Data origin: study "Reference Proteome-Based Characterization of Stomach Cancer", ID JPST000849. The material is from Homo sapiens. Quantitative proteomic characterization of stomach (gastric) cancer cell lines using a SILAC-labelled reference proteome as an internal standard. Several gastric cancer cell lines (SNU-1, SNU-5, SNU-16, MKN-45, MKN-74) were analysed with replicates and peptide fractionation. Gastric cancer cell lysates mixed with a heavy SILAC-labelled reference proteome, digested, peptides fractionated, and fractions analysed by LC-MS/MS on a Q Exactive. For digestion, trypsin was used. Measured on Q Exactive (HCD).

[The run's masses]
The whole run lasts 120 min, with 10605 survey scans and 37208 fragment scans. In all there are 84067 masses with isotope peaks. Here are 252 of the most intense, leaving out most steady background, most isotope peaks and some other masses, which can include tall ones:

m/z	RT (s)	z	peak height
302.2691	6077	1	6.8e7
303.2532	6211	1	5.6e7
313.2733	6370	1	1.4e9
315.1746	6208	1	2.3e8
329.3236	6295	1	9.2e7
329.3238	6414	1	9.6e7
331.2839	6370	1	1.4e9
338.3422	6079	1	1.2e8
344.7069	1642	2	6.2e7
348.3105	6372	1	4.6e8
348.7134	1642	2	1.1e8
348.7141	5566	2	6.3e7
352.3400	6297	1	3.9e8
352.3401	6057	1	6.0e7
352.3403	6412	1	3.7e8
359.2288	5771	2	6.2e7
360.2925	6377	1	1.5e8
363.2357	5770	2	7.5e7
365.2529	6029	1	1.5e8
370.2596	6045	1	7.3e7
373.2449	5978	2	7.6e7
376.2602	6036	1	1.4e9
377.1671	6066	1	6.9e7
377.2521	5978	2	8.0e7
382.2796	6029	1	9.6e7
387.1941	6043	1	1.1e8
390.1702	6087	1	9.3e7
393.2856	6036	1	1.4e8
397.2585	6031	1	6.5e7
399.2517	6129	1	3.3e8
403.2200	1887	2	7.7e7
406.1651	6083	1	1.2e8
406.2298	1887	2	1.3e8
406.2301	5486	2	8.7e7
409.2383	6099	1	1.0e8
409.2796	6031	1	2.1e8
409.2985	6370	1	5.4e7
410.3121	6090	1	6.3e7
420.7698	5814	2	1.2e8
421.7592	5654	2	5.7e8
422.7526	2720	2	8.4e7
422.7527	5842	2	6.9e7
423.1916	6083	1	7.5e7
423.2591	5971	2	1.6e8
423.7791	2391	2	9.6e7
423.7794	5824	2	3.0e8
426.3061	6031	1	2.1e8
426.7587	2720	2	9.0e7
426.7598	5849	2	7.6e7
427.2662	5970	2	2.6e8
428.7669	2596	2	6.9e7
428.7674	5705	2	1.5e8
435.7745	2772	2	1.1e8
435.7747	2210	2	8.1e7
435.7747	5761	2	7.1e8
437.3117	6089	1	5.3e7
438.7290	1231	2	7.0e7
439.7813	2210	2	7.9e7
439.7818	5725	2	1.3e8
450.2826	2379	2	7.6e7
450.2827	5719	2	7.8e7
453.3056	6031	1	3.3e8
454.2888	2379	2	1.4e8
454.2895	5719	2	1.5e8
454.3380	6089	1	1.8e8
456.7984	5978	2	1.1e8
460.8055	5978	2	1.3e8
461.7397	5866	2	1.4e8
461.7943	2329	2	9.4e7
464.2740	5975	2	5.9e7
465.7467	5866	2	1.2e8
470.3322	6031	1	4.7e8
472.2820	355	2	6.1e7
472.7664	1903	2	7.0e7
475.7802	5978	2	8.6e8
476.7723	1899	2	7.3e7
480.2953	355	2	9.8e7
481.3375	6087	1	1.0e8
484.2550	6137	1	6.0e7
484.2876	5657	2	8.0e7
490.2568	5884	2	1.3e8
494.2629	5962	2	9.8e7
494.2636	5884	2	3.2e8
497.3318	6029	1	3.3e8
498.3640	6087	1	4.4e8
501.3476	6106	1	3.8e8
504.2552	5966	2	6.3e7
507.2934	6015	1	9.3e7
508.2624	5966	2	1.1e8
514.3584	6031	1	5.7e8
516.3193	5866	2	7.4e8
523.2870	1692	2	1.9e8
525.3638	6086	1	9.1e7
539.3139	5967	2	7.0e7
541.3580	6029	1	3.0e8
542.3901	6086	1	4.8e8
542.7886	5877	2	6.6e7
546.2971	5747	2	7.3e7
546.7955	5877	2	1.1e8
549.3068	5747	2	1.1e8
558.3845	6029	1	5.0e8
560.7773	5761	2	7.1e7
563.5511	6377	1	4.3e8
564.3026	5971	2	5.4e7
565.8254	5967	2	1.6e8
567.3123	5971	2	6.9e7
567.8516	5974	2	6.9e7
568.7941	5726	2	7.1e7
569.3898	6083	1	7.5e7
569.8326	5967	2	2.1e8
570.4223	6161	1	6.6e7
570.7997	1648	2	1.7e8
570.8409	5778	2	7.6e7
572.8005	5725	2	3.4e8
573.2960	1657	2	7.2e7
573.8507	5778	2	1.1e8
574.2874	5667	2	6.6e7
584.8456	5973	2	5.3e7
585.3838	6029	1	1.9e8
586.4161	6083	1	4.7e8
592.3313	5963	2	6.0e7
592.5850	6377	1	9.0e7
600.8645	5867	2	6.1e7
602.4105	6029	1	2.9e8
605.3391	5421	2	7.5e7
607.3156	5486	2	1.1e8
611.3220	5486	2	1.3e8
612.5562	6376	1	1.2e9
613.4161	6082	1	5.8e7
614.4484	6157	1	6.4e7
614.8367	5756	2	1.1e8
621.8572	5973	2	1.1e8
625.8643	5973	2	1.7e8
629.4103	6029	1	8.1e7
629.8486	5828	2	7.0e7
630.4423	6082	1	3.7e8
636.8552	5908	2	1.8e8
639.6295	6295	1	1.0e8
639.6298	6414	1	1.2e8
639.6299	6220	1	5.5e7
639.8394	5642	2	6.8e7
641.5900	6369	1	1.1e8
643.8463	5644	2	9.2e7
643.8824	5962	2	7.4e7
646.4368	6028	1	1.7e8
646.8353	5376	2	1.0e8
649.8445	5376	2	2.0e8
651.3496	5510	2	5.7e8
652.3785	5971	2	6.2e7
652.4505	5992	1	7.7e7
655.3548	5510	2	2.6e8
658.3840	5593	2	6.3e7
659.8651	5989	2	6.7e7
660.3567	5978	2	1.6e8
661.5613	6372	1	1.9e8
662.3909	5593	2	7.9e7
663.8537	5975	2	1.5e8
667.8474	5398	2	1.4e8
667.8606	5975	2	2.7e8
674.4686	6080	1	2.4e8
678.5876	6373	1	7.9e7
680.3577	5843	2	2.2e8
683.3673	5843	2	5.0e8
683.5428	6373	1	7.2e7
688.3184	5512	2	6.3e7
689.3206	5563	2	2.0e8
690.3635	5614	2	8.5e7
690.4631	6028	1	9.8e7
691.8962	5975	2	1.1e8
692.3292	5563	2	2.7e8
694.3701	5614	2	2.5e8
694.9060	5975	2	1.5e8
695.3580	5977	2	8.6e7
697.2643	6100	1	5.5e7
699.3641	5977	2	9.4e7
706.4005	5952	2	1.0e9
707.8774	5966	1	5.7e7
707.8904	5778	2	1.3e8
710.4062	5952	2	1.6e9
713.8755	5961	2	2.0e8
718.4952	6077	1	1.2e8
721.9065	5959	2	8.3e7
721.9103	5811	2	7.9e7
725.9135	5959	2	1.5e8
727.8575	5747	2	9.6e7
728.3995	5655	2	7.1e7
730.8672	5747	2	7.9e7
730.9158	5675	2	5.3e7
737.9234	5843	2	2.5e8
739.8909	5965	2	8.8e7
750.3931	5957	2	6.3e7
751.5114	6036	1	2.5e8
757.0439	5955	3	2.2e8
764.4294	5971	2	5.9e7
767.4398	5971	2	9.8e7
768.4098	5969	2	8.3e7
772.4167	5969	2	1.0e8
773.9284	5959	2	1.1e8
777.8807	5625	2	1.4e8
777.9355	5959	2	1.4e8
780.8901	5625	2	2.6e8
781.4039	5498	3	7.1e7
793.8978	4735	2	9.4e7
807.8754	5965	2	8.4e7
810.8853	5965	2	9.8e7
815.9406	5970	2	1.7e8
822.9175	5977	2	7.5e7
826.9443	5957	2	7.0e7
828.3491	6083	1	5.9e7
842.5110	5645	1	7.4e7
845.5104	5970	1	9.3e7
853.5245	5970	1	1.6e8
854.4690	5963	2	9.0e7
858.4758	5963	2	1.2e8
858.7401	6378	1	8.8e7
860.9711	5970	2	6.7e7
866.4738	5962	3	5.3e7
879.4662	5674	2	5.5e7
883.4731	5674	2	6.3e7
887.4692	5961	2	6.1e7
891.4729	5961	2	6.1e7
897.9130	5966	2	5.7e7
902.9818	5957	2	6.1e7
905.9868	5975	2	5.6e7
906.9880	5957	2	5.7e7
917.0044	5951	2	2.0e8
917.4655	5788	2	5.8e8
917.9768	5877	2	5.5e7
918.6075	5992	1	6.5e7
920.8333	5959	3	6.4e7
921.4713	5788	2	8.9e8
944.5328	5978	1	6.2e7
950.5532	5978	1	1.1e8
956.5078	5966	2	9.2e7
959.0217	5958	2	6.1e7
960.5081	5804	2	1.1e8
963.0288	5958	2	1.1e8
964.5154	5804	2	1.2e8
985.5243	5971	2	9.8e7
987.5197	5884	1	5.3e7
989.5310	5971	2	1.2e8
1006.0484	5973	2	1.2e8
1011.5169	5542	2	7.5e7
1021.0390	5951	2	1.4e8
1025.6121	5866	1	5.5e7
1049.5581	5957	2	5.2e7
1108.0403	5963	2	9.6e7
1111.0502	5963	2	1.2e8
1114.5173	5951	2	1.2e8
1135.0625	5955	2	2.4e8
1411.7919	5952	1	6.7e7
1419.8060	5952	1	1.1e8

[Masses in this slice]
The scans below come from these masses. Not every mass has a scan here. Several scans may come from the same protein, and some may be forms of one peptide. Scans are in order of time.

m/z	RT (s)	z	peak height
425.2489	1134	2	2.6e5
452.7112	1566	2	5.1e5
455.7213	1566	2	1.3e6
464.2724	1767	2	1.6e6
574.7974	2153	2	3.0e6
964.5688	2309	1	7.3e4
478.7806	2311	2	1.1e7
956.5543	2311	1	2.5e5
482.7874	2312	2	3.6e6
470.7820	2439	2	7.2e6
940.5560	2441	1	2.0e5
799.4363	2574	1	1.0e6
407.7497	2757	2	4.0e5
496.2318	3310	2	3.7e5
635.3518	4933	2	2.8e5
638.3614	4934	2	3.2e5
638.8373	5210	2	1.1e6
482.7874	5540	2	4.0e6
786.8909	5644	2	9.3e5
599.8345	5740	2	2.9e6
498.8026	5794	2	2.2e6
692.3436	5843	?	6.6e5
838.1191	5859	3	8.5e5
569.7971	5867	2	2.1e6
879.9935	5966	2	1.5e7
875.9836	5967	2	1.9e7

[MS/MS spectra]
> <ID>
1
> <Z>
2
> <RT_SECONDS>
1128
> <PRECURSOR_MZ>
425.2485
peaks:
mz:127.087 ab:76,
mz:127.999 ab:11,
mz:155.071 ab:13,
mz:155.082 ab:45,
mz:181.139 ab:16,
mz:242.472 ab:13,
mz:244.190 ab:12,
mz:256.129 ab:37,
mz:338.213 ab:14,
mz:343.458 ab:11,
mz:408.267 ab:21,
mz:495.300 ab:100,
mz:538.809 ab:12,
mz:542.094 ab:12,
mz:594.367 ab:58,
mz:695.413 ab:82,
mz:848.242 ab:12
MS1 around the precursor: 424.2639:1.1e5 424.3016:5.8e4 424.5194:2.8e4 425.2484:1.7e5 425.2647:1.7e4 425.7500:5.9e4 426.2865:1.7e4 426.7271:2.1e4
Match: GPTVSNIR[Label:13C(6)], very high, 99%
Source protein: Ribosome production factor 2 homolog (RPF2, Q9H7B2)
Peak identities: 127.087 -> a2, 155.082 -> b2, 181.139 -> y1, 256.129 -> b3, 408.267 -> y3, 495.300 -> y4, 594.367 -> y5, 695.413 -> y6

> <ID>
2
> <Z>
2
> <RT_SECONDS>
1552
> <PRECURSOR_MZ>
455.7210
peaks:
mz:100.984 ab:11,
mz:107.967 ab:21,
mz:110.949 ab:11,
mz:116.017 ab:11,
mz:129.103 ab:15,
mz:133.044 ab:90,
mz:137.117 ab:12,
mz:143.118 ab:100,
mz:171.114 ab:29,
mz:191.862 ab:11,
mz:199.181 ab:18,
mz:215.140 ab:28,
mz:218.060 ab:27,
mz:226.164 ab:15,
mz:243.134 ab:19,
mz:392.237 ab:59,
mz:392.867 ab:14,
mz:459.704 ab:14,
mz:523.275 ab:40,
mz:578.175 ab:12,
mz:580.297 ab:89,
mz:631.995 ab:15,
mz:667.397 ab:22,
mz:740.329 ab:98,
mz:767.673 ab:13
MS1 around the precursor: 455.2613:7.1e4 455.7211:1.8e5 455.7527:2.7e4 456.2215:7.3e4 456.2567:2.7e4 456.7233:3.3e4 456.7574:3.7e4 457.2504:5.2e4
Match: GLC[Carbamidomethyl]GMGGPR[Label:13C(6)], very high, 99%
Source protein: Putative hydrolase DDAH2 (DDAH2, O95865)
Peak identities: 133.044 -> C(cam) immonium, 143.118 -> a2, 171.114 -> b2, 218.060 -> internal C[Carbamidomethyl]G, 392.237 -> y4, 523.275 -> y5, 580.297 -> y6, 740.329 -> y7

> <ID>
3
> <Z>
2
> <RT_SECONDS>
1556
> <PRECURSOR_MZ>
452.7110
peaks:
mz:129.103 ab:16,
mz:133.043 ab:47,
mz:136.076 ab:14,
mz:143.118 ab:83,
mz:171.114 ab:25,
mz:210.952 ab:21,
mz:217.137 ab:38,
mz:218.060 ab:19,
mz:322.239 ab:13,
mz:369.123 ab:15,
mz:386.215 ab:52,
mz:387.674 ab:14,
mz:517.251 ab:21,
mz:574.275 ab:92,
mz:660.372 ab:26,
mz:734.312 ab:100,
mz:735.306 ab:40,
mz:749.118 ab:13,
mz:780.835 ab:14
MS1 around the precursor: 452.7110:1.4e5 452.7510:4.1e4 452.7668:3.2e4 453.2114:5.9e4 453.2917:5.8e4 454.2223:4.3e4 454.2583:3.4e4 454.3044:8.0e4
Relative to scan 2, this peptide measures about 6.02 Da lighter. Recurring here: scan 2's b2. Moved by the same mass: scan 2's y4 to 386.215, y5 to 517.251, y6 to 574.275, y7 to 734.312.
Match: GLC[Carbamidomethyl]GMGGPR, very high, 99%
Source protein: Putative hydrolase DDAH2 (DDAH2, O95865)
Peak identities: 133.043 -> C(cam) immonium, 143.118 -> a2, 171.114 -> b2, 218.060 -> internal C[Carbamidomethyl]G, 386.215 -> y4, 517.251 -> y5, 574.275 -> y6, 734.312 -> y7

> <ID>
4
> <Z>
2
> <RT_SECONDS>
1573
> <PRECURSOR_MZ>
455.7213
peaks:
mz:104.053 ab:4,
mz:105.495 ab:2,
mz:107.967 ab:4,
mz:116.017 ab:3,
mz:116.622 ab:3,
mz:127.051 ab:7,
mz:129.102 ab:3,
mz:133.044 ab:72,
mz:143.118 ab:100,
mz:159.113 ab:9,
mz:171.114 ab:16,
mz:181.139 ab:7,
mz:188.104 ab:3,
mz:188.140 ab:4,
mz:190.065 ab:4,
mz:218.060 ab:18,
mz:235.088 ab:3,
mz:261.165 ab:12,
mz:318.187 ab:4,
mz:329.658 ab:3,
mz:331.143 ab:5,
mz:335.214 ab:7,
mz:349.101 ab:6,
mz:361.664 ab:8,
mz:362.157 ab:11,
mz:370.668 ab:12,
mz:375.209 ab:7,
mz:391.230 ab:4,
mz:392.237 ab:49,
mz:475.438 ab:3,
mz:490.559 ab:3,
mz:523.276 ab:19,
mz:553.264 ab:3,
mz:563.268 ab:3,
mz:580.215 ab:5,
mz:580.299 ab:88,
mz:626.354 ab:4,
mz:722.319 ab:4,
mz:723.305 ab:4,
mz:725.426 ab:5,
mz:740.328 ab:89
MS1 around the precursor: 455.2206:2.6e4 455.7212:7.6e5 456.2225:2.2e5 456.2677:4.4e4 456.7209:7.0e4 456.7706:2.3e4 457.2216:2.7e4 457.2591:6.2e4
Same precursor as scan 2 and at about the same time. Recurring here: that scan's b2, y4, y5, y6 and y7.
Match: GLC[Carbamidomethyl]GMGGPR[Label:13C(6)], very high, 99%
Source protein: Putative hydrolase DDAH2 (DDAH2, O95865)
Peak identities: 104.053 -> M immonium, 133.044 -> C(cam) immonium, 143.118 -> a2, 171.114 -> b2, 181.139 -> y1, 190.065 -> internal C[Carbamidomethyl]G-CO, 218.060 -> internal C[Carbamidomethyl]G, 261.165 -> y2-NH3, 318.187 -> y3-NH3, 331.143 -> b3, 335.214 -> y3, 349.101 -> internal C[Carbamidomethyl]GM, 362.157 -> y7-NH3²⁺, 370.668 -> y7²⁺, 375.209 -> y4-NH3, 392.237 -> y4, 523.276 -> y5, 563.268 -> y6-NH3, 580.299 -> y6, 723.305 -> y7-NH3, 740.328 -> y7

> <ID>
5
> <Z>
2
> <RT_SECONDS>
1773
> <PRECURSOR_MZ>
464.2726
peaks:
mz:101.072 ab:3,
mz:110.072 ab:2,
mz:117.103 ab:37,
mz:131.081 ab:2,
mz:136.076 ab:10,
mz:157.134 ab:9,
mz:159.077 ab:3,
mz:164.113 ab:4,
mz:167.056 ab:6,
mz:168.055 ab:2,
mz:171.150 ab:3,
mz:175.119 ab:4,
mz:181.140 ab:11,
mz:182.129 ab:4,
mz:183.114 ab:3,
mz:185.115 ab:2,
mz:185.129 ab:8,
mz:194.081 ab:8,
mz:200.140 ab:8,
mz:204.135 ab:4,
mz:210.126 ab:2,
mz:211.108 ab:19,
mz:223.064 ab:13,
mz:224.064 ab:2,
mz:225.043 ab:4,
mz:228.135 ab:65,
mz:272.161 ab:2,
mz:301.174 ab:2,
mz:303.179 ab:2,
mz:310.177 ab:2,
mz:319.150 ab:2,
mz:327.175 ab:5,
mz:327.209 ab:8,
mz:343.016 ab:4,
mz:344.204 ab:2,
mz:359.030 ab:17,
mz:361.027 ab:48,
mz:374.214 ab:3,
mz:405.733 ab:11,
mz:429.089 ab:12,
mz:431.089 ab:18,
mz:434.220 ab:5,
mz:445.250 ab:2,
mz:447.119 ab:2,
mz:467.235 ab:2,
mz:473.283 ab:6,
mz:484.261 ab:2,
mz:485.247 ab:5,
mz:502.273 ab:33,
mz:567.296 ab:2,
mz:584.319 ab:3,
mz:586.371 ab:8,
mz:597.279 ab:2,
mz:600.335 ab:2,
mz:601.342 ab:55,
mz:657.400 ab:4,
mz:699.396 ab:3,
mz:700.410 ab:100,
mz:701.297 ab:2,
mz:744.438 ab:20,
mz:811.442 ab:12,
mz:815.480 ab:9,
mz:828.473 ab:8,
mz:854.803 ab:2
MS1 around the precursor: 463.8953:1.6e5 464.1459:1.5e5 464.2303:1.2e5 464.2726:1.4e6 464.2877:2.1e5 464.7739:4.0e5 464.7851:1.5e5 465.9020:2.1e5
Match: VQVVGTYR[Label:13C(6)], very high, 99%
Source protein: DNA replication licensing factor MCM3 (MCM3, P25205)
Peak identities: 101.072 -> Q immonium, 131.081 -> internal GT-CO, 136.076 -> Y immonium, 159.077 -> internal GT, 164.113 -> y1-NH3, 181.140 -> y1, 200.140 -> a2, 210.126 -> b2-H2O, 211.108 -> b2-NH3, 228.135 -> b2, 301.174 -> y5²⁺, 310.177 -> b3-NH3, 327.175 -> y2-NH3, 327.209 -> b3, 344.204 -> y2, 405.733 -> y7-H2O²⁺, 445.250 -> y3, 484.261 -> y4-H2O, 485.247 -> y4-NH3, 502.273 -> y4, 584.319 -> y5-NH3, 601.342 -> y5, 700.410 -> y6, 811.442 -> y7-NH3, 828.473 -> y7

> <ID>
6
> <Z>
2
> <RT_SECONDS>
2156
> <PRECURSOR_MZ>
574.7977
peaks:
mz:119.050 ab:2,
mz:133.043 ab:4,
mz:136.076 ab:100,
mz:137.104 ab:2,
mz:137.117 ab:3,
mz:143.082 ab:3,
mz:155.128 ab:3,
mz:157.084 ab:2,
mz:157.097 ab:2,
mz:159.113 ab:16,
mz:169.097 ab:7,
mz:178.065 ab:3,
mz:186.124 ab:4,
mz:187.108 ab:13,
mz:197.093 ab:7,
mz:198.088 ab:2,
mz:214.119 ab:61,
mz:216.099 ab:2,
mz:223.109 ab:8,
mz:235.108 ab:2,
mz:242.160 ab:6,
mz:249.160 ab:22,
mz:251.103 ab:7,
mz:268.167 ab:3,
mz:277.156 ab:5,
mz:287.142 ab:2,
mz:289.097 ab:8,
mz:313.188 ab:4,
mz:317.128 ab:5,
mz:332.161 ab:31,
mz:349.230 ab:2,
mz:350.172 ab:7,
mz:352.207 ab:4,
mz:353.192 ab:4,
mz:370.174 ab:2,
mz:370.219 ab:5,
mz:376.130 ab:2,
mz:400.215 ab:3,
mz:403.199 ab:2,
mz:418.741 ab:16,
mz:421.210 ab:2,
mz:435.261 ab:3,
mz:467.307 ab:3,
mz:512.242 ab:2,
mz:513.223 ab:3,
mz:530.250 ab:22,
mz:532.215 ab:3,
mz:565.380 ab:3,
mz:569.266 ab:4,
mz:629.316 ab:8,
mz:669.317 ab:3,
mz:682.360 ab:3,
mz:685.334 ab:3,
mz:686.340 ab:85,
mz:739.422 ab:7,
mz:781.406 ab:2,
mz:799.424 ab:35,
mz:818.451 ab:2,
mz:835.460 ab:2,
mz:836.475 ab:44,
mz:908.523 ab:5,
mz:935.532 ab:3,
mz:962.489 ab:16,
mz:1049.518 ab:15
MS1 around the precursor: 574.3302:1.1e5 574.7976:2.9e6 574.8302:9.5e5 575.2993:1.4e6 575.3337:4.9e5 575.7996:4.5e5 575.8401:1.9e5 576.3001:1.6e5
Match: VSYIGVC[Carbamidomethyl]QSK[Label:13C(6)15N(2)], very high, 99%
Source protein: OCIA domain-containing protein 2 (OCIAD2, Q56VL3)
Peak identities: 133.043 -> C(cam) immonium, 136.076 -> Y immonium, 137.117 -> y1-H2O, 155.128 -> y1, 157.097 -> internal GV, 159.113 -> a2, 169.097 -> b2-H2O, 187.108 -> b2, 198.088 -> internal QS-H2O, 216.099 -> internal QS, 223.109 -> internal SY-CO, 242.160 -> y2, 249.160 -> internal YI-CO, 251.103 -> internal SY, 277.156 -> internal YI, 289.097 -> internal C[Carbamidomethyl]Q, 317.128 -> internal GVC[Carbamidomethyl], 332.161 -> b3-H2O, 350.172 -> b3, 352.207 -> y3-H2O, 353.192 -> y3-NH3, 370.219 -> y3, 376.130 -> internal C[Carbamidomethyl]QS, 400.215 -> y7²⁺, 421.210 -> internal SYIG, 512.242 -> y4-H2O, 513.223 -> y4-NH3, 530.250 -> y4, 629.316 -> y5, 669.317 -> y6-NH3, 686.340 -> y6, 781.406 -> y7-H2O, 799.424 -> y7, 962.489 -> y8, 1049.518 -> y9

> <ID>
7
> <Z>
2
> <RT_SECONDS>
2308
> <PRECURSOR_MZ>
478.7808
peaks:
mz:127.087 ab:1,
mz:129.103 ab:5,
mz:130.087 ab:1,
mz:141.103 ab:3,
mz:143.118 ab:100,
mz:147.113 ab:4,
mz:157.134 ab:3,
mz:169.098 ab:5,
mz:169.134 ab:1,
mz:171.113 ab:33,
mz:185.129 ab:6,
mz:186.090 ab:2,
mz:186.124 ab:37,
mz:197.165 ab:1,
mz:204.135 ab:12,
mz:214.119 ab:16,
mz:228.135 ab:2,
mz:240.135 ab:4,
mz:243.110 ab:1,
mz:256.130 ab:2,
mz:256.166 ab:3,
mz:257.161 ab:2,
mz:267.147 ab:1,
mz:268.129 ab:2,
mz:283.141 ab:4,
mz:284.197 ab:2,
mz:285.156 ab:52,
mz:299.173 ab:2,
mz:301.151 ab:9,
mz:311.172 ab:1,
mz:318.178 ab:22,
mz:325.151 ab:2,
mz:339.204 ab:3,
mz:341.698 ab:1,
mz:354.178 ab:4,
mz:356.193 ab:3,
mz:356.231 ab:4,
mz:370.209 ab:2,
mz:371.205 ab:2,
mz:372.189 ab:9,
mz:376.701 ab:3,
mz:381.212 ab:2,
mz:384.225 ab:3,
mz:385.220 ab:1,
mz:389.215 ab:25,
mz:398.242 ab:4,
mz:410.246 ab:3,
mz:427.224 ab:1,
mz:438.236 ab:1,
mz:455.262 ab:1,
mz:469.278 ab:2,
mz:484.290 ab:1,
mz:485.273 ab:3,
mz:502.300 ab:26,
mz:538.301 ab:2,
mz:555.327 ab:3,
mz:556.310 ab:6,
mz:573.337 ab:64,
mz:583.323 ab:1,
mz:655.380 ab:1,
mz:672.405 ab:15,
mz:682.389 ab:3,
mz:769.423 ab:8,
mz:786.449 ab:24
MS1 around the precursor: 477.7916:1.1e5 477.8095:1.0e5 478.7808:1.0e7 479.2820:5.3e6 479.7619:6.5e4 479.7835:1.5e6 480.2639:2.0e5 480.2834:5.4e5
Match: GINVALANGK, very high, 99%
Source protein: Protein FAM3C (FAM3C, Q92520)
Peak identities: 129.103 -> y1-H2O, 130.087 -> y1-NH3, 143.118 -> a2, 147.113 -> y1, 157.134 -> internal AL-CO, 171.113 -> b2, 185.129 -> internal AL, 186.090 -> internal AN, 186.124 -> y2-H2O, 204.135 -> y2, 214.119 -> internal NV, 228.135 -> internal IN, 243.110 -> internal ANG, 256.166 -> internal ALA, 257.161 -> a3, 267.147 -> b3-H2O, 268.129 -> b3-NH3, 284.197 -> internal VAL, 285.156 -> b3, 299.173 -> internal LAN, 301.151 -> y3-NH3, 318.178 -> y3, 356.193 -> internal LANG, 356.231 -> a4, 370.209 -> internal ALAN, 371.205 -> y4-H2O, 372.189 -> y4-NH3, 384.225 -> b4, 389.215 -> y4, 398.242 -> internal INVA, 438.236 -> b5-NH3, 455.262 -> b5, 485.273 -> y5-NH3, 502.300 -> y5, 556.310 -> y6-NH3, 573.337 -> y6, 655.380 -> y7-NH3, 672.405 -> y7, 769.423 -> y8-NH3, 786.449 -> y8

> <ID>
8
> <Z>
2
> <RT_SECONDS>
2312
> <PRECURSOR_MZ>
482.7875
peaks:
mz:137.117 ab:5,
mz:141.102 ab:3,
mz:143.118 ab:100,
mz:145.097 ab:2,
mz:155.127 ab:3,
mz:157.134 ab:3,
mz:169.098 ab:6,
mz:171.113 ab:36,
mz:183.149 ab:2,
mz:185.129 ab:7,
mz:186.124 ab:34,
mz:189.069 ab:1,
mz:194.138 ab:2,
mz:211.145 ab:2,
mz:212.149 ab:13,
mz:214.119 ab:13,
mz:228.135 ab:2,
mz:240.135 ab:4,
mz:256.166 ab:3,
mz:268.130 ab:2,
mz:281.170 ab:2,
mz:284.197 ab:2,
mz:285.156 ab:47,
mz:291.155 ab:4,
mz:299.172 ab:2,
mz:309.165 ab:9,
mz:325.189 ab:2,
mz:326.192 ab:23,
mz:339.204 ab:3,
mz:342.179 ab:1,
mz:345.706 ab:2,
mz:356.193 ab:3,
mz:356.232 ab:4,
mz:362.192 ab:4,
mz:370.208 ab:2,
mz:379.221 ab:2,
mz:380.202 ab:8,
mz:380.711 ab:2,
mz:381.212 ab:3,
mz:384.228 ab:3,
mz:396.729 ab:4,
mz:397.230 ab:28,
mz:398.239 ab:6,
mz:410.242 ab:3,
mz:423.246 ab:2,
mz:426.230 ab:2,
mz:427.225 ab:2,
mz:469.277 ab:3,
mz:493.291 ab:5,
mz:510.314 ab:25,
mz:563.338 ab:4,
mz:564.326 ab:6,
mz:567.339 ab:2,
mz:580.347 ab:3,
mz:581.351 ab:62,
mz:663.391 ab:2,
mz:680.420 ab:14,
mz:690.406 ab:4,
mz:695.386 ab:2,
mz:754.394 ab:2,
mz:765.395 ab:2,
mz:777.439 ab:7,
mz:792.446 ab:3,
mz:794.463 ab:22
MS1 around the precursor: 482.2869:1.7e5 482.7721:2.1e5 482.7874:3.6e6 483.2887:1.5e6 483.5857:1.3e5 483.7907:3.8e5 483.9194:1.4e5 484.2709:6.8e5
Compared with scan 7, the neutral mass is about 8.01 Da heavier. Shared peaks include that scan's b2, b3 and b4. Shifted by that mass: scan 7's y1 to 155.127, y2 to 212.149, y3 to 326.192, y4 to 397.230, y5 to 510.314.
Match: GINVALANGK[Label:13C(6)15N(2)], very high, 99%
Source protein: Protein FAM3C (FAM3C, Q92520)
Peak identities: 137.117 -> y1-H2O, 143.118 -> a2, 155.127 -> y1, 157.134 -> internal AL-CO, 171.113 -> b2, 185.129 -> internal AL, 186.124 -> internal NV-CO, 194.138 -> y2-H2O, 212.149 -> y2, 214.119 -> internal NV, 228.135 -> internal IN, 256.166 -> internal ALA, 268.130 -> b3-NH3, 284.197 -> internal VAL, 285.156 -> b3, 299.172 -> internal LAN, 309.165 -> y3-NH3, 326.192 -> y3, 356.193 -> internal LANG, 356.232 -> a4, 370.208 -> internal ALAN, 379.221 -> y4-H2O, 380.202 -> y4-NH3, 384.228 -> b4, 397.230 -> y4, 398.239 -> internal INVA, 493.291 -> y5-NH3, 510.314 -> y5, 564.326 -> y6-NH3, 581.351 -> y6, 663.391 -> y7-NH3, 680.420 -> y7, 777.439 -> y8-NH3, 792.446 -> b9-H2O, 794.463 -> y8

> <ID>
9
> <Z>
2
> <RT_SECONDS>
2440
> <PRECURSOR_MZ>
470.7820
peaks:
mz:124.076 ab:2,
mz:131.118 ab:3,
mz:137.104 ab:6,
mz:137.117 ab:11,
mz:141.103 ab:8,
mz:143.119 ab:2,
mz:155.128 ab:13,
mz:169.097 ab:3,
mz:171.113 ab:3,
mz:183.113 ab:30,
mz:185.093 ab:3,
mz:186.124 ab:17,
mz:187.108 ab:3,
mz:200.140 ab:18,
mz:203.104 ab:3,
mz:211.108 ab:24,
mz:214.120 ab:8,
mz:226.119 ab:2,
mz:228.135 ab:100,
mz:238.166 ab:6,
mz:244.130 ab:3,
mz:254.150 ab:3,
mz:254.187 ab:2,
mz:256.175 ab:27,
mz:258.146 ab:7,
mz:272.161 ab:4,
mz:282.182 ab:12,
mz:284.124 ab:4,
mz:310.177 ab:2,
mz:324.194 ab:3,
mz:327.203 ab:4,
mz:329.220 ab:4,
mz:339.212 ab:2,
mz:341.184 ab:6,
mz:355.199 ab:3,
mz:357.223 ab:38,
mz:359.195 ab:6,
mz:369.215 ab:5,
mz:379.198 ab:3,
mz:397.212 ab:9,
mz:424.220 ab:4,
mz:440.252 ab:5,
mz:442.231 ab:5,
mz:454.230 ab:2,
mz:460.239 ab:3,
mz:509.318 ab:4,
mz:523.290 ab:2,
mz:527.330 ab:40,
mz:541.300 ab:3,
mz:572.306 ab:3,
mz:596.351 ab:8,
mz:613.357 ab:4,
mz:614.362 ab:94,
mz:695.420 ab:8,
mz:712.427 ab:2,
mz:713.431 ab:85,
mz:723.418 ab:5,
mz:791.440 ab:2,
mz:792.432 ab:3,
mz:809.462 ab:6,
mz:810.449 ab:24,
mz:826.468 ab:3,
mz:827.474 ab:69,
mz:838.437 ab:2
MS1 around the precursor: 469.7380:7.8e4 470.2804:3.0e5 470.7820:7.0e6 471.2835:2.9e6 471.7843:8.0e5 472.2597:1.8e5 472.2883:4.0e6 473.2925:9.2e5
Match: INVSGLTTK[Label:13C(6)15N(2)], very high, 99%
Source protein: Aspartate aminotransferase, cytoplasmic (GOT1, P17174)
Peak identities: 137.117 -> y1-H2O, 143.119 -> internal GL-CO, 155.128 -> y1, 169.097 -> internal VS-H2O, 171.113 -> internal GL, 185.093 -> internal TT-H2O, 186.124 -> internal NV-CO, 187.108 -> internal VS, 200.140 -> a2, 203.104 -> internal TT, 211.108 -> b2-NH3, 214.120 -> internal NV, 226.119 -> internal VSG-H2O, 228.135 -> b2, 238.166 -> y2-H2O, 244.130 -> internal VSG, 254.150 -> internal GLT-H2O, 256.175 -> y2, 258.146 -> internal SGL, 272.161 -> internal GLT, 310.177 -> b3-NH3, 327.203 -> b3, 339.212 -> y3-H2O, 357.223 -> y3, 359.195 -> internal SGLT, 397.212 -> b4-NH3, 454.230 -> b5-NH3, 509.318 -> y5-H2O, 527.330 -> y5, 596.351 -> y6-H2O, 614.362 -> y6, 695.420 -> y7-H2O, 713.431 -> y7, 809.462 -> y8-H2O, 810.449 -> y8-NH3, 827.474 -> y8

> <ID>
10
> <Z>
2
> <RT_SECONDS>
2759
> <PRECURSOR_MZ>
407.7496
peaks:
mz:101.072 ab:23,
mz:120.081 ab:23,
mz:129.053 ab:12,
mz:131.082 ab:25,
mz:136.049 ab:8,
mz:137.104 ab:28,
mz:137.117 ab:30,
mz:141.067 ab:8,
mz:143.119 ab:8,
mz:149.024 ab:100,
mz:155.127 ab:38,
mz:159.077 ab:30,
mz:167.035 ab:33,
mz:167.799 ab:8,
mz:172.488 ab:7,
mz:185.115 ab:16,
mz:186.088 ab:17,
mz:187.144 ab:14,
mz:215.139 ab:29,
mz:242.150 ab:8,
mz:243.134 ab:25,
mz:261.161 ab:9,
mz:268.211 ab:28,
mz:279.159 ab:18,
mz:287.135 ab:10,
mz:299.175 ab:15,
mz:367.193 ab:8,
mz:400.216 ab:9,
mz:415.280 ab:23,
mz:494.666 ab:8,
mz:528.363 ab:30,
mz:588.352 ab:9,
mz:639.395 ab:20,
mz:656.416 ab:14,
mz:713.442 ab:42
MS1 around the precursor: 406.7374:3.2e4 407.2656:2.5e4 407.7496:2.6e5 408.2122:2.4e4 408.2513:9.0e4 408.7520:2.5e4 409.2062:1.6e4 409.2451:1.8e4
Match: TGQLFLK[Label:13C(6)15N(2)], very high, 99%
Source protein: Pre-mRNA-processing-splicing factor 8 (PRPF8, Q6P2Q9)
Peak identities: 101.072 -> Q immonium, 120.081 -> F immonium, 131.082 -> a2, 137.117 -> y1-H2O, 141.067 -> b2-H2O, 155.127 -> y1, 159.077 -> b2, 186.088 -> internal GQ, 242.150 -> internal QL, 261.161 -> internal LF, 268.211 -> y2, 287.135 -> b3, 400.216 -> b4, 415.280 -> y3, 528.363 -> y4, 639.395 -> y5-NH3, 656.416 -> y5, 713.442 -> y6

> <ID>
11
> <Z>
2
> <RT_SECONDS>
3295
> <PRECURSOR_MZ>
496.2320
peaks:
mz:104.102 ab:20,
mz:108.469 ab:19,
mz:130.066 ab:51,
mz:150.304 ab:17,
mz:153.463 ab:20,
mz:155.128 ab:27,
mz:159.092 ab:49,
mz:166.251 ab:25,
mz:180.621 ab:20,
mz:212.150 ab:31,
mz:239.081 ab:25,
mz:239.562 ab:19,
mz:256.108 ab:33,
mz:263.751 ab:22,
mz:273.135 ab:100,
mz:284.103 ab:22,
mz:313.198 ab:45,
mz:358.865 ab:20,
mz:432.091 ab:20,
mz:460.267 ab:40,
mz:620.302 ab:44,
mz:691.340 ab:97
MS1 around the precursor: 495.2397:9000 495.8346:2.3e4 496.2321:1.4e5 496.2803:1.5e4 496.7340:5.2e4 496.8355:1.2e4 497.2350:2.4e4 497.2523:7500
Match: NWAC[Carbamidomethyl]FTGK[Label:13C(6)15N(2)], very high, 99%
Source protein: Dipeptidyl peptidase 1 (CTSC, P53634)
Peak identities: 155.128 -> y1, 159.092 -> W immonium, 212.150 -> y2, 273.135 -> a2, 284.103 -> b2-NH3, 313.198 -> y3, 460.267 -> y4, 620.302 -> y5, 691.340 -> y6

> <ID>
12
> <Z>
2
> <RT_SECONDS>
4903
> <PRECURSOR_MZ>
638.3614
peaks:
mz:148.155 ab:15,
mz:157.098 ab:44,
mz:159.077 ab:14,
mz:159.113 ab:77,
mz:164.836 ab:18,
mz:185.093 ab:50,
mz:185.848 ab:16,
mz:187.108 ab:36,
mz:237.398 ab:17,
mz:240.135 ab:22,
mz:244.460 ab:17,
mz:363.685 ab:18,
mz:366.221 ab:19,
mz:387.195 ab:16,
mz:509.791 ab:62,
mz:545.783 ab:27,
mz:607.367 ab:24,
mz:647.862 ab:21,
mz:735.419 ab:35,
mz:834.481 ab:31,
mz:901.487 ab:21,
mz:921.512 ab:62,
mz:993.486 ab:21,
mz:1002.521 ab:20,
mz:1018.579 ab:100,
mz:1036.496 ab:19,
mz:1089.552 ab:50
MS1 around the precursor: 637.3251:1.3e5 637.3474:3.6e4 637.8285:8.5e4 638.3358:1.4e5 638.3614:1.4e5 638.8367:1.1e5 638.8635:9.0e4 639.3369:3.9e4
Match: ASVPSVQIQGQR[Label:13C(6)], very high, 99%
Source protein: Transcriptional repressor p66-alpha (GATAD2A, Q86YP4)
Peak identities: 157.098 -> internal PS-CO, 159.077 -> b2, 159.113 -> internal SV-CO, 185.093 -> internal PS, 187.108 -> internal SV, 240.135 -> b3-H2O, 366.221 -> y3, 509.791 -> y9²⁺, 607.367 -> y5, 735.419 -> y6, 834.481 -> y7, 921.512 -> y8, 1018.579 -> y9

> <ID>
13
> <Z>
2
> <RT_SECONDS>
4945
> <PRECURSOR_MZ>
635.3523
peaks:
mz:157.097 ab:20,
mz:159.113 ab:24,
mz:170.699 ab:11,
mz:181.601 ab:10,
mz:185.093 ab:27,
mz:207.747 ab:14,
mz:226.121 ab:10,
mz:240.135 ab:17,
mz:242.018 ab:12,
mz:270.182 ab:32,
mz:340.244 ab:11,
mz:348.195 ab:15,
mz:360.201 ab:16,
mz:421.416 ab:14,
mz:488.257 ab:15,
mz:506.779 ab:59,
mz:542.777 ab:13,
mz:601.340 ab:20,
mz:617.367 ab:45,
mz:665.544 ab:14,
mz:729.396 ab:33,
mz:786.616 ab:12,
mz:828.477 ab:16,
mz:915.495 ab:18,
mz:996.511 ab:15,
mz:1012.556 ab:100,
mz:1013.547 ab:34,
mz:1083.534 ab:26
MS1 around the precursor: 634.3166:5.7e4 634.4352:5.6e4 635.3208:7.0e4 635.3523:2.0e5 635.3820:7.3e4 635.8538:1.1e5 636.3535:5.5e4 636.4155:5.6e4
Relative to scan 12, this peptide measures about 6.02 Da lighter. Shifted by that mass: that scan's y3 to 360.201, y5 to 601.340, y6 to 729.396, y7 to 828.477, y8 to 915.495.
Match: ASVPSVQIQGQR, very high, 99%
Source protein: Transcriptional repressor p66-alpha (GATAD2A, Q86YP4)
Peak identities: 157.097 -> internal PS-CO, 185.093 -> internal PS, 240.135 -> b3-H2O, 360.201 -> y3, 488.257 -> y4, 506.779 -> y9²⁺, 601.340 -> y5, 729.396 -> y6, 828.477 -> y7, 915.495 -> y8, 1012.556 -> y9

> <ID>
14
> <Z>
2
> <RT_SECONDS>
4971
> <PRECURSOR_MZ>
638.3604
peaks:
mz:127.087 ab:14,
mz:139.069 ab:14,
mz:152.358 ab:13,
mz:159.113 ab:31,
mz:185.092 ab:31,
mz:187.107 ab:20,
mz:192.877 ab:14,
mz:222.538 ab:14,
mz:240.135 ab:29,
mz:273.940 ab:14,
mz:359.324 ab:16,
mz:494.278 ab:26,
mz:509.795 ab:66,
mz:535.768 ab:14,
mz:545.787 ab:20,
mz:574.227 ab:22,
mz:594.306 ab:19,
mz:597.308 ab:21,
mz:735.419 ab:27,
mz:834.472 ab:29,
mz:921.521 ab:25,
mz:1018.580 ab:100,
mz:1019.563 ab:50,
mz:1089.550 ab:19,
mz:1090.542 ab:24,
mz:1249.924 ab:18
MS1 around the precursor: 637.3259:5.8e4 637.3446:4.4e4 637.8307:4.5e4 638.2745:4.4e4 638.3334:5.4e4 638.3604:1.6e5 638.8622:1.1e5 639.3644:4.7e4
Same precursor as scan 12. The peaks in common include scan 12's y6, y7, y8, y9 and y9²⁺.
Match: ASVPSVQIQGQR[Label:13C(6)], high, 90%
Source protein: Transcriptional repressor p66-alpha (GATAD2A, Q86YP4)
Peak identities: 159.113 -> internal SV-CO, 185.092 -> internal PS, 187.107 -> internal SV, 240.135 -> b3-H2O, 494.278 -> y4, 509.795 -> y9²⁺, 735.419 -> y6, 834.472 -> y7, 921.521 -> y8, 1018.580 -> y9

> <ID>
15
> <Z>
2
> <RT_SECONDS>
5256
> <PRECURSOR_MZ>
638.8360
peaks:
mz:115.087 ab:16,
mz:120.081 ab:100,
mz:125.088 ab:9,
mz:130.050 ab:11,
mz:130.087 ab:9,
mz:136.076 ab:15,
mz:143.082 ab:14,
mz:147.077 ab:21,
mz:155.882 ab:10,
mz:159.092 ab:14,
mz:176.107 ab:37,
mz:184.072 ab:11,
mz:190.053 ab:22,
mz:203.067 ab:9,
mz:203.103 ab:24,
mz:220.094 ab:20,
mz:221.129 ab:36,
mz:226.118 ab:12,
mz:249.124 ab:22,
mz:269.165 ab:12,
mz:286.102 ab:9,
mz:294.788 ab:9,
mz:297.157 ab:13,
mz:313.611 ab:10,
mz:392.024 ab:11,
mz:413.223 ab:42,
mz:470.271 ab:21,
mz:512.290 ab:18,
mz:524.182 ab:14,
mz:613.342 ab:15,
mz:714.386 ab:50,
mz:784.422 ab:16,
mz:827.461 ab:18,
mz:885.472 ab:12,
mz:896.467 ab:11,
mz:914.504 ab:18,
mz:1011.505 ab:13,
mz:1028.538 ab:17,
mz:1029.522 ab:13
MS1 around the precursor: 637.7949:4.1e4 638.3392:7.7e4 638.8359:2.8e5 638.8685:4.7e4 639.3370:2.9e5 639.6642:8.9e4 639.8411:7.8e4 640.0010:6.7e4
Match: FTNSLTTVGSNK[Label:13C(6)15N(2)], very high, 99%
Source protein: Protein NOXP20 (FAM114A1, Q8IWE2)
Peak identities: 120.081 -> F immonium, 203.103 -> internal TT, 221.129 -> a2, 249.124 -> b2, 413.223 -> y4, 512.290 -> y5, 613.342 -> y6, 714.386 -> y7, 827.461 -> y8, 914.504 -> y9, 1011.505 -> y10-NH3, 1028.538 -> y10

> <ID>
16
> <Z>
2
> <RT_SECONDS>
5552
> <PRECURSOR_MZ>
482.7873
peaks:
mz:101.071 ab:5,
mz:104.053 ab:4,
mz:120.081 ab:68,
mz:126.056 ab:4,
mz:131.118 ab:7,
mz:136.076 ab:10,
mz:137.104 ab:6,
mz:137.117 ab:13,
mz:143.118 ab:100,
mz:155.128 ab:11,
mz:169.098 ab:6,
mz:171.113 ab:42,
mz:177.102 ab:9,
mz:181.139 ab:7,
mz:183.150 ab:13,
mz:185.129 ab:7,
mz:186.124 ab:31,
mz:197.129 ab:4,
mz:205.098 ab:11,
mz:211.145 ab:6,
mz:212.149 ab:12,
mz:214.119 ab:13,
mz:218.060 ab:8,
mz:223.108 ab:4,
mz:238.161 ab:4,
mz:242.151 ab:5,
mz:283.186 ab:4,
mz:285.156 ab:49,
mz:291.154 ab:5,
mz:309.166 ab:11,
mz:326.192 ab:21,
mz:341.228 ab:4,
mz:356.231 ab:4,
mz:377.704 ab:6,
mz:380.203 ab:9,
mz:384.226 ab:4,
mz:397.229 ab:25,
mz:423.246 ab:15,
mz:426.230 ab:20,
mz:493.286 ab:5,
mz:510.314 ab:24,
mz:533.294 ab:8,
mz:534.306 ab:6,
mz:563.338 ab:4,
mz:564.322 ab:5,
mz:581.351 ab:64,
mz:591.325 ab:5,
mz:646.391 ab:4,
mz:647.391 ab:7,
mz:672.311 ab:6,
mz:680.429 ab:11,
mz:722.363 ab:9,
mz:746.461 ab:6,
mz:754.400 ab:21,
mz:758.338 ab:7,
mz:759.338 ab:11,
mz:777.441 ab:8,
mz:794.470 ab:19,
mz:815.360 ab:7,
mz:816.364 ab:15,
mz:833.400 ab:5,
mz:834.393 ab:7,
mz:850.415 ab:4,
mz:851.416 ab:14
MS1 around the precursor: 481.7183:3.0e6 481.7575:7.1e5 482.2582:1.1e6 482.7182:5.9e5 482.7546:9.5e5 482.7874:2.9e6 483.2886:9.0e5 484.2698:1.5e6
The same precursor as scan 8, but 54 min later. Recurring here: that scan's b4, y1, y2, y3, y4, y5, y6 and y8.
Match: GINVALANGK[Label:13C(6)15N(2)], very high, 99%
Source protein: Protein FAM3C (FAM3C, Q92520)
Peak identities: 137.117 -> y1-H2O, 143.118 -> a2, 155.128 -> y1, 171.113 -> b2, 185.129 -> internal AL, 186.124 -> internal NV-CO, 212.149 -> y2, 214.119 -> internal NV, 285.156 -> b3, 309.166 -> y3-NH3, 326.192 -> y3, 356.231 -> a4, 380.203 -> y4-NH3, 384.226 -> b4, 397.229 -> y4, 493.286 -> y5-NH3, 510.314 -> y5, 564.322 -> y6-NH3, 581.351 -> y6, 777.441 -> y8-NH3, 794.470 -> y8

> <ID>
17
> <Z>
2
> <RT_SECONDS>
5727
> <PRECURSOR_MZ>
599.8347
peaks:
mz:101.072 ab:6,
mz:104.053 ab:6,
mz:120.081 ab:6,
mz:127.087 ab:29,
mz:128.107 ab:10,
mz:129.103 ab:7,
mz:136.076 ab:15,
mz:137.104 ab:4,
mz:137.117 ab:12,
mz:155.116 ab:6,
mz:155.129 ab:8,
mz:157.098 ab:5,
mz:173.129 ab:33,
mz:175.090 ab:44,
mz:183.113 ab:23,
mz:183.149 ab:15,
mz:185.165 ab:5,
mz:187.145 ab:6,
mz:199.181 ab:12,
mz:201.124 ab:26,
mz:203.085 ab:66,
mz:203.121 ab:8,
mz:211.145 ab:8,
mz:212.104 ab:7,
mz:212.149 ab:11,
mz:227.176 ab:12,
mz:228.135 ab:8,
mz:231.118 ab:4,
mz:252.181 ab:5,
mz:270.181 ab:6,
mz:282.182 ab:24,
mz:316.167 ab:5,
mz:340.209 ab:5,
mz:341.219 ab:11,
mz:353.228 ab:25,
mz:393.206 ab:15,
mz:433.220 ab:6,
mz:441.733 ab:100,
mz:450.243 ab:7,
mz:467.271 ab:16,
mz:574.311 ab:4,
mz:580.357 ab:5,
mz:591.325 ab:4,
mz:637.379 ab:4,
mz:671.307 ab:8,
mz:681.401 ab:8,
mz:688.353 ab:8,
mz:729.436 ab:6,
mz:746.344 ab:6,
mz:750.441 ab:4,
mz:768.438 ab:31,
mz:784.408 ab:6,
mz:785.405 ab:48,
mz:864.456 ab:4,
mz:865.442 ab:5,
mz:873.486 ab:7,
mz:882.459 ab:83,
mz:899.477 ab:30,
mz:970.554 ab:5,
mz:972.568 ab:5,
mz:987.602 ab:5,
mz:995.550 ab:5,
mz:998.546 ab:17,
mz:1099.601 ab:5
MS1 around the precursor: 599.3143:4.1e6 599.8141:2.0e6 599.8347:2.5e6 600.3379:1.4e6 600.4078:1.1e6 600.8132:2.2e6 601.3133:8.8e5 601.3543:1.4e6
Match: VTVMSTINPTK[Label:13C(6)15N(2)], very high, 99%
Source protein: Serine/threonine-protein kinase PRP4 homolog (PRP4K, Q13523)
Peak identities: 104.053 -> M immonium, 137.117 -> y1-H2O, 155.129 -> y1, 173.129 -> a2, 183.113 -> b2-H2O, 201.124 -> b2, 203.121 -> internal VM-CO, 212.104 -> internal NP, 228.135 -> internal IN, 231.118 -> internal VM, 282.182 -> b3-H2O, 353.228 -> y3, 441.733 -> y8-NH3²⁺, 450.243 -> y8²⁺, 467.271 -> y4, 580.357 -> y5, 591.325 -> p-NH3²⁺, 681.401 -> y6, 768.438 -> y7, 882.459 -> y8-NH3, 899.477 -> y8, 998.546 -> y9, 1099.601 -> y10

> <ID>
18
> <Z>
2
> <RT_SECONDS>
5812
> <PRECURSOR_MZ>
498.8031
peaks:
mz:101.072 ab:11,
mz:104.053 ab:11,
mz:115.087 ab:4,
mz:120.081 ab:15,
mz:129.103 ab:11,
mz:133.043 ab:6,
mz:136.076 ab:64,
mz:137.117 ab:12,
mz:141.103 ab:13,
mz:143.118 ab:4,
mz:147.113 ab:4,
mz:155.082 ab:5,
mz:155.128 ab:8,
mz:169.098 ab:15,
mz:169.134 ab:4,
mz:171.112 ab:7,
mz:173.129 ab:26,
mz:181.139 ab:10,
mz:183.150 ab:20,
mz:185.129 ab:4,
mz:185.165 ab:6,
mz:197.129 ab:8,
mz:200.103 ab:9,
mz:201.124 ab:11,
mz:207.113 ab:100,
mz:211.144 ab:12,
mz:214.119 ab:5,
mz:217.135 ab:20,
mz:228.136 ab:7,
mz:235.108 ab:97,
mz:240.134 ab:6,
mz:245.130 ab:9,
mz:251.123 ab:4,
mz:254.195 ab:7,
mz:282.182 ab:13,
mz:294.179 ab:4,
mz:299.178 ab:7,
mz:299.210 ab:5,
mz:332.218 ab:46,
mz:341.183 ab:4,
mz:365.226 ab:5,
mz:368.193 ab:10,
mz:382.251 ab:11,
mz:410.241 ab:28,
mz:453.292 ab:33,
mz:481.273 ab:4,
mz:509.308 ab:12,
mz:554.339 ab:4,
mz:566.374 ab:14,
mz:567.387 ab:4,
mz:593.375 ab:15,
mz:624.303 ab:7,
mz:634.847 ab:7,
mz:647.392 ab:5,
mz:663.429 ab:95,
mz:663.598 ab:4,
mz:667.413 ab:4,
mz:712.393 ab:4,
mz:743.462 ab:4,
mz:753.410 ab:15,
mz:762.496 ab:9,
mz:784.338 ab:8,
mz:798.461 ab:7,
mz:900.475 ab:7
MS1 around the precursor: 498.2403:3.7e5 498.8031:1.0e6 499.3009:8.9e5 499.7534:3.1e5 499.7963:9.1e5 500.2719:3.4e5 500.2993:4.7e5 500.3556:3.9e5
Match: AYVPIAQVK[Label:13C(6)15N(2)], very high, 99%
Source protein: Transmembrane glycoprotein NMB (GPNMB, Q14956)
Peak identities: 101.072 -> Q immonium, 136.076 -> Y immonium, 137.117 -> y1-H2O, 155.128 -> y1, 169.134 -> internal VP-CO, 183.150 -> internal PI-CO, 185.129 -> internal IA, 197.129 -> internal VP, 200.103 -> internal AQ, 207.113 -> a2, 211.144 -> internal PI, 228.136 -> internal QV, 235.108 -> b2, 254.195 -> y2, 282.182 -> internal PIA, 332.218 -> y6²⁺, 365.226 -> y3-NH3, 382.251 -> y3, 410.241 -> internal PIAQ, 453.292 -> y4, 509.308 -> internal PIAQV, 566.374 -> y5, 663.429 -> y6, 762.496 -> y7

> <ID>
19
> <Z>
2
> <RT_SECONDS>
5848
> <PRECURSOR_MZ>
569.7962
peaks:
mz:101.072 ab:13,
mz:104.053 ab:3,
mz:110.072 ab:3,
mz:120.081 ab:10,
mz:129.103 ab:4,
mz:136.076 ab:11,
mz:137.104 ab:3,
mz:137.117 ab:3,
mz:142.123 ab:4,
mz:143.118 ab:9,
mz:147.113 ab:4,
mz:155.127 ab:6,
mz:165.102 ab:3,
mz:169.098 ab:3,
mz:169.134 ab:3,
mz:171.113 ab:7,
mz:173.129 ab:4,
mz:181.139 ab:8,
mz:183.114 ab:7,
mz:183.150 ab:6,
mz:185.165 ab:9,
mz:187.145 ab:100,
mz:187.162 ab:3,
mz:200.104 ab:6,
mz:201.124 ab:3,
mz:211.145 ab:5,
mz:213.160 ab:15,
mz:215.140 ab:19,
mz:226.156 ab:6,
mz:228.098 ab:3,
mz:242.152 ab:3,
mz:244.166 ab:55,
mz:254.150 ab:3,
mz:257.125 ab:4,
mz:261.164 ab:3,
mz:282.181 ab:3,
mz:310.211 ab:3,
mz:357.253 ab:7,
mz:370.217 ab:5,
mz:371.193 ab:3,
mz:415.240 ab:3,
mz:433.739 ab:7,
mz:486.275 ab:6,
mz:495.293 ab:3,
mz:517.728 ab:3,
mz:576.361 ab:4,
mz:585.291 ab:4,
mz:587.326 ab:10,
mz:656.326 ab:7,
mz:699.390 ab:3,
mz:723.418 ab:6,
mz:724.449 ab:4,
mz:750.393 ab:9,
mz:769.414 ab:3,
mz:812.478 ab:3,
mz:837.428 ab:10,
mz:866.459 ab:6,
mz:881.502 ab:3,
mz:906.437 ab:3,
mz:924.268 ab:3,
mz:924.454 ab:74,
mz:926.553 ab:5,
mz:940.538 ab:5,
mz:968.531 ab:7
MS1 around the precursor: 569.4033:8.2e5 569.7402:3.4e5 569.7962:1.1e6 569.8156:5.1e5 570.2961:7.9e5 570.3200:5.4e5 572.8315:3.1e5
Match: TISSYTAFSR[Label:13C(6)], very high, 99%
Source protein: Pre-mRNA-processing-splicing factor 8 (PRPF8, Q6P2Q9)
Peak identities: 120.081 -> F immonium, 136.076 -> Y immonium, 173.129 -> internal IS-CO, 181.139 -> y1, 183.114 -> internal IS-H2O, 187.145 -> a2, 201.124 -> internal IS, 215.140 -> b2, 371.193 -> b4-H2O, 415.240 -> y3, 486.275 -> y4, 587.326 -> y5, 750.393 -> y6, 837.428 -> y7, 906.437 -> y8-H2O, 924.454 -> y8

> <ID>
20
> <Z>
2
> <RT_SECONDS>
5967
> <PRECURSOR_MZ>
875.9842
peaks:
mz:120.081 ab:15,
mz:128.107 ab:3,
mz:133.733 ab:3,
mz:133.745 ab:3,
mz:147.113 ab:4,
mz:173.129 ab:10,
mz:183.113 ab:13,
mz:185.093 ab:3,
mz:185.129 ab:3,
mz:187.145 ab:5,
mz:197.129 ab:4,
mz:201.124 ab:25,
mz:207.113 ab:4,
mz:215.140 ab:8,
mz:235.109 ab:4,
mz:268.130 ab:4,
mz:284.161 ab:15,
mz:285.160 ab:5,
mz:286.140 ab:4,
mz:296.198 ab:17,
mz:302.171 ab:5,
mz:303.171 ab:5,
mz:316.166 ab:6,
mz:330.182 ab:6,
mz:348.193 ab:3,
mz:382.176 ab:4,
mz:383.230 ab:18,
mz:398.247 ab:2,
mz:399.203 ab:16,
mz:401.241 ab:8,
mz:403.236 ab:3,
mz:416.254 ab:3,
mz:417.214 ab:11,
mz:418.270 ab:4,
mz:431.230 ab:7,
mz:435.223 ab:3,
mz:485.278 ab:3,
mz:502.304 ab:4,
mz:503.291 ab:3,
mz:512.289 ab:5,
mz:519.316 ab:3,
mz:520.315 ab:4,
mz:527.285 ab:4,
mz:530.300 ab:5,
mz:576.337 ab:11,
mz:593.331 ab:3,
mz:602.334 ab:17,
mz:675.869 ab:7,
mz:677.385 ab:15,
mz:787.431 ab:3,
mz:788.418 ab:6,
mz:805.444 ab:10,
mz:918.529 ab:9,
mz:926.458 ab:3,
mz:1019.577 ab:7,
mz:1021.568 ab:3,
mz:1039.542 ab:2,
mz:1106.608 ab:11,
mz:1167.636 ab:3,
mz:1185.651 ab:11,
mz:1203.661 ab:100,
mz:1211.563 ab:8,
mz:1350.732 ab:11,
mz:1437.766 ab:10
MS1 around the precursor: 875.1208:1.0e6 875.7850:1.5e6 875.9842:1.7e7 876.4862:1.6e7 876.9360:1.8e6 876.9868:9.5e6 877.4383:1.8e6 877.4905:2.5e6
Match: VTLSFPSTLQTGTGTLK, very high, 99%
Source protein: Puromycin-sensitive aminopeptidase (NPEPPS, P55786) (or a close relative)
Peak identities: 120.081 -> F immonium, 147.113 -> y1, 173.129 -> a2, 183.113 -> b2-H2O, 185.093 -> internal PS, 187.145 -> internal TL-CO, 197.129 -> internal TL-H2O, 201.124 -> b2, 207.113 -> internal SF-CO, 215.140 -> internal TL, 235.109 -> internal SF, 268.130 -> internal PST-H2O, 284.161 -> internal TLS-H2O, 286.140 -> internal PST, 296.198 -> b3-H2O, 302.171 -> internal TLS, 330.182 -> internal LSF-H2O, 348.193 -> internal LSF, 383.230 -> b4-H2O, 401.241 -> b4, 418.270 -> y4, 519.316 -> y5, 527.285 -> internal PSTLQ, 530.300 -> b5-H2O, 576.337 -> y6, 593.331 -> y12-H2O²⁺, 602.334 -> y12²⁺, 675.869 -> y13²⁺, 677.385 -> y7, 787.431 -> y8-H2O, 788.418 -> y8-NH3, 805.444 -> y8, 918.529 -> y9, 1019.577 -> y10, 1106.608 -> y11, 1185.651 -> y12-H2O, 1203.661 -> y12, 1350.732 -> y13, 1437.766 -> y14

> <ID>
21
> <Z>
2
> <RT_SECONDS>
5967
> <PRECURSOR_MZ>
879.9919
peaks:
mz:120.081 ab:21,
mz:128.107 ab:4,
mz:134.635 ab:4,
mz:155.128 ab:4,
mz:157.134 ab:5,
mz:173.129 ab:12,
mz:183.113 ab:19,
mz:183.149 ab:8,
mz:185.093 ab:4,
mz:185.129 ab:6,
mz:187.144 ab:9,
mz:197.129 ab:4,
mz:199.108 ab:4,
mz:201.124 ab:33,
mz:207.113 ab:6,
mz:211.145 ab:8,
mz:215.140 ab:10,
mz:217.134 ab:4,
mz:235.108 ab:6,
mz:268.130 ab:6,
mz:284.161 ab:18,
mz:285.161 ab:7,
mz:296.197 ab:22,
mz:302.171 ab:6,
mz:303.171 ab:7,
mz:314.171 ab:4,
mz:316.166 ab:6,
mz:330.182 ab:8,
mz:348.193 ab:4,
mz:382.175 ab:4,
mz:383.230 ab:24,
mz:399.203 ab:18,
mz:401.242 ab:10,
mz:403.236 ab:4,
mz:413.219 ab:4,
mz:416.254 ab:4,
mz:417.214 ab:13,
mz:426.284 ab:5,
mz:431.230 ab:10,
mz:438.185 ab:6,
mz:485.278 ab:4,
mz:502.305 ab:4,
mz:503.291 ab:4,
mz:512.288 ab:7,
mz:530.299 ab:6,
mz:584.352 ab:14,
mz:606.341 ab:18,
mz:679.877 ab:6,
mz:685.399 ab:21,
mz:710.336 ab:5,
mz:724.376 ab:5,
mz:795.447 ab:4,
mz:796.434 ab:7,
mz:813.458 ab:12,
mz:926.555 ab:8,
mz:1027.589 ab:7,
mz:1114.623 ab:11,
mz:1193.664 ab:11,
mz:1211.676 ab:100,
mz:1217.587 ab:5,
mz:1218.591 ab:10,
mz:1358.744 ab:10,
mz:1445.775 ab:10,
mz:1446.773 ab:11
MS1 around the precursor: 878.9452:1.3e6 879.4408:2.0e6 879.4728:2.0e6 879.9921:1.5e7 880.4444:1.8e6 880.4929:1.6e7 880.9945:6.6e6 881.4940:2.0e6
Against scan 20, the neutral mass is about 8.02 Da heavier. Shared peaks include that scan's b2 and b4. Shifted by that mass: scan 20's y1 to 155.128, y4 to 426.284, y6 to 584.352, y7 to 685.399, y8 to 813.458.
Match: VTLSFPSTLQTGTGTLK[Label:13C(6)15N(2)], very high, 99%
Source protein: Puromycin-sensitive aminopeptidase (NPEPPS, P55786) (or a close relative)
Peak identities: 120.081 -> F immonium, 155.128 -> y1, 173.129 -> a2, 183.113 -> b2-H2O, 185.093 -> internal PS, 187.144 -> internal TL-CO, 197.129 -> internal TL-H2O, 201.124 -> b2, 207.113 -> internal SF-CO, 215.140 -> internal TL, 235.108 -> internal SF, 284.161 -> internal TLS-H2O, 296.197 -> b3-H2O, 302.171 -> internal TLS, 330.182 -> internal LSF-H2O, 348.193 -> internal LSF, 383.230 -> b4-H2O, 401.242 -> b4, 426.284 -> y4, 530.299 -> b5-H2O, 584.352 -> y6, 606.341 -> y12²⁺, 679.877 -> y13²⁺, 685.399 -> y7, 795.447 -> y8-H2O, 796.434 -> y8-NH3, 813.458 -> y8, 1027.589 -> y10, 1114.623 -> y11, 1193.664 -> y12-H2O, 1211.676 -> y12, 1358.744 -> y13, 1445.775 -> y14, 1446.773 -> y14 13C

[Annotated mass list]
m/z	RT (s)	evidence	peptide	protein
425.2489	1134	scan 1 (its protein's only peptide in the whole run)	GPTVSNIR[Label:13C(6)]	RPF2 (rests on one peptide)
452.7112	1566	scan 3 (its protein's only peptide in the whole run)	GLC[Carbamidomethyl]GMGGPR	DDAH2 (rests on one peptide)
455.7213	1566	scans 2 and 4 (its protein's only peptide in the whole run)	GLC[Carbamidomethyl]GMGGPR[Label:13C(6)]	DDAH2 (rests on one peptide)
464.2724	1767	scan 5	VQVVGTYR[Label:13C(6)]	MCM3
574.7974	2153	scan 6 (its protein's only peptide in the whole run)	VSYIGVC[Carbamidomethyl]QSK[Label:13C(6)15N(2)]	OCIAD2 (rests on one peptide)
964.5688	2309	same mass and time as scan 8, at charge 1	GINVALANGK[Label:13C(6)15N(2)]	FAM3C
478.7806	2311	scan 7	GINVALANGK	FAM3C
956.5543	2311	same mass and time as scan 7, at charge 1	GINVALANGK	FAM3C
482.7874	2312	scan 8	GINVALANGK[Label:13C(6)15N(2)]	FAM3C
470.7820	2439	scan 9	INVSGLTTK[Label:13C(6)15N(2)]	GOT1
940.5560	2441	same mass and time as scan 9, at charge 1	INVSGLTTK[Label:13C(6)15N(2)]	GOT1
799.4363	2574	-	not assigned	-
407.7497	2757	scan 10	TGQLFLK[Label:13C(6)15N(2)]	PRPF8
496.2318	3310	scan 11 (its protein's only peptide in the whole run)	NWAC[Carbamidomethyl]FTGK[Label:13C(6)15N(2)]	CTSC (rests on one peptide)
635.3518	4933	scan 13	ASVPSVQIQGQR	GATAD2A
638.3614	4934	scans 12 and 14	ASVPSVQIQGQR[Label:13C(6)]	GATAD2A
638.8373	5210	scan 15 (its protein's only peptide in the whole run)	FTNSLTTVGSNK[Label:13C(6)15N(2)]	FAM114A1 (rests on one peptide)
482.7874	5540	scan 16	GINVALANGK[Label:13C(6)15N(2)]	FAM3C
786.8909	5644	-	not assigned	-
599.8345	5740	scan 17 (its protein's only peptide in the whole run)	VTVMSTINPTK[Label:13C(6)15N(2)]	PRP4K (rests on one peptide)
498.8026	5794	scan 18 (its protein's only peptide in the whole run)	AYVPIAQVK[Label:13C(6)15N(2)]	GPNMB (rests on one peptide)
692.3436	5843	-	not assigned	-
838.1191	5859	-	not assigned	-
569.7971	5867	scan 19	TISSYTAFSR[Label:13C(6)]	PRPF8
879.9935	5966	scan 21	VTLSFPSTLQTGTGTLK[Label:13C(6)15N(2)]	NPEPPS (or a close relative)
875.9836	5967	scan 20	VTLSFPSTLQTGTGTLK	NPEPPS (or a close relative)

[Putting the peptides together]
- Scans 10 and 19: 2 peptides of Pre-mRNA-processing-splicing factor 8 (PRPF8, Q6P2Q9). These scans cover residues 1814-1820 and 1926-1935 of its 2335 residues.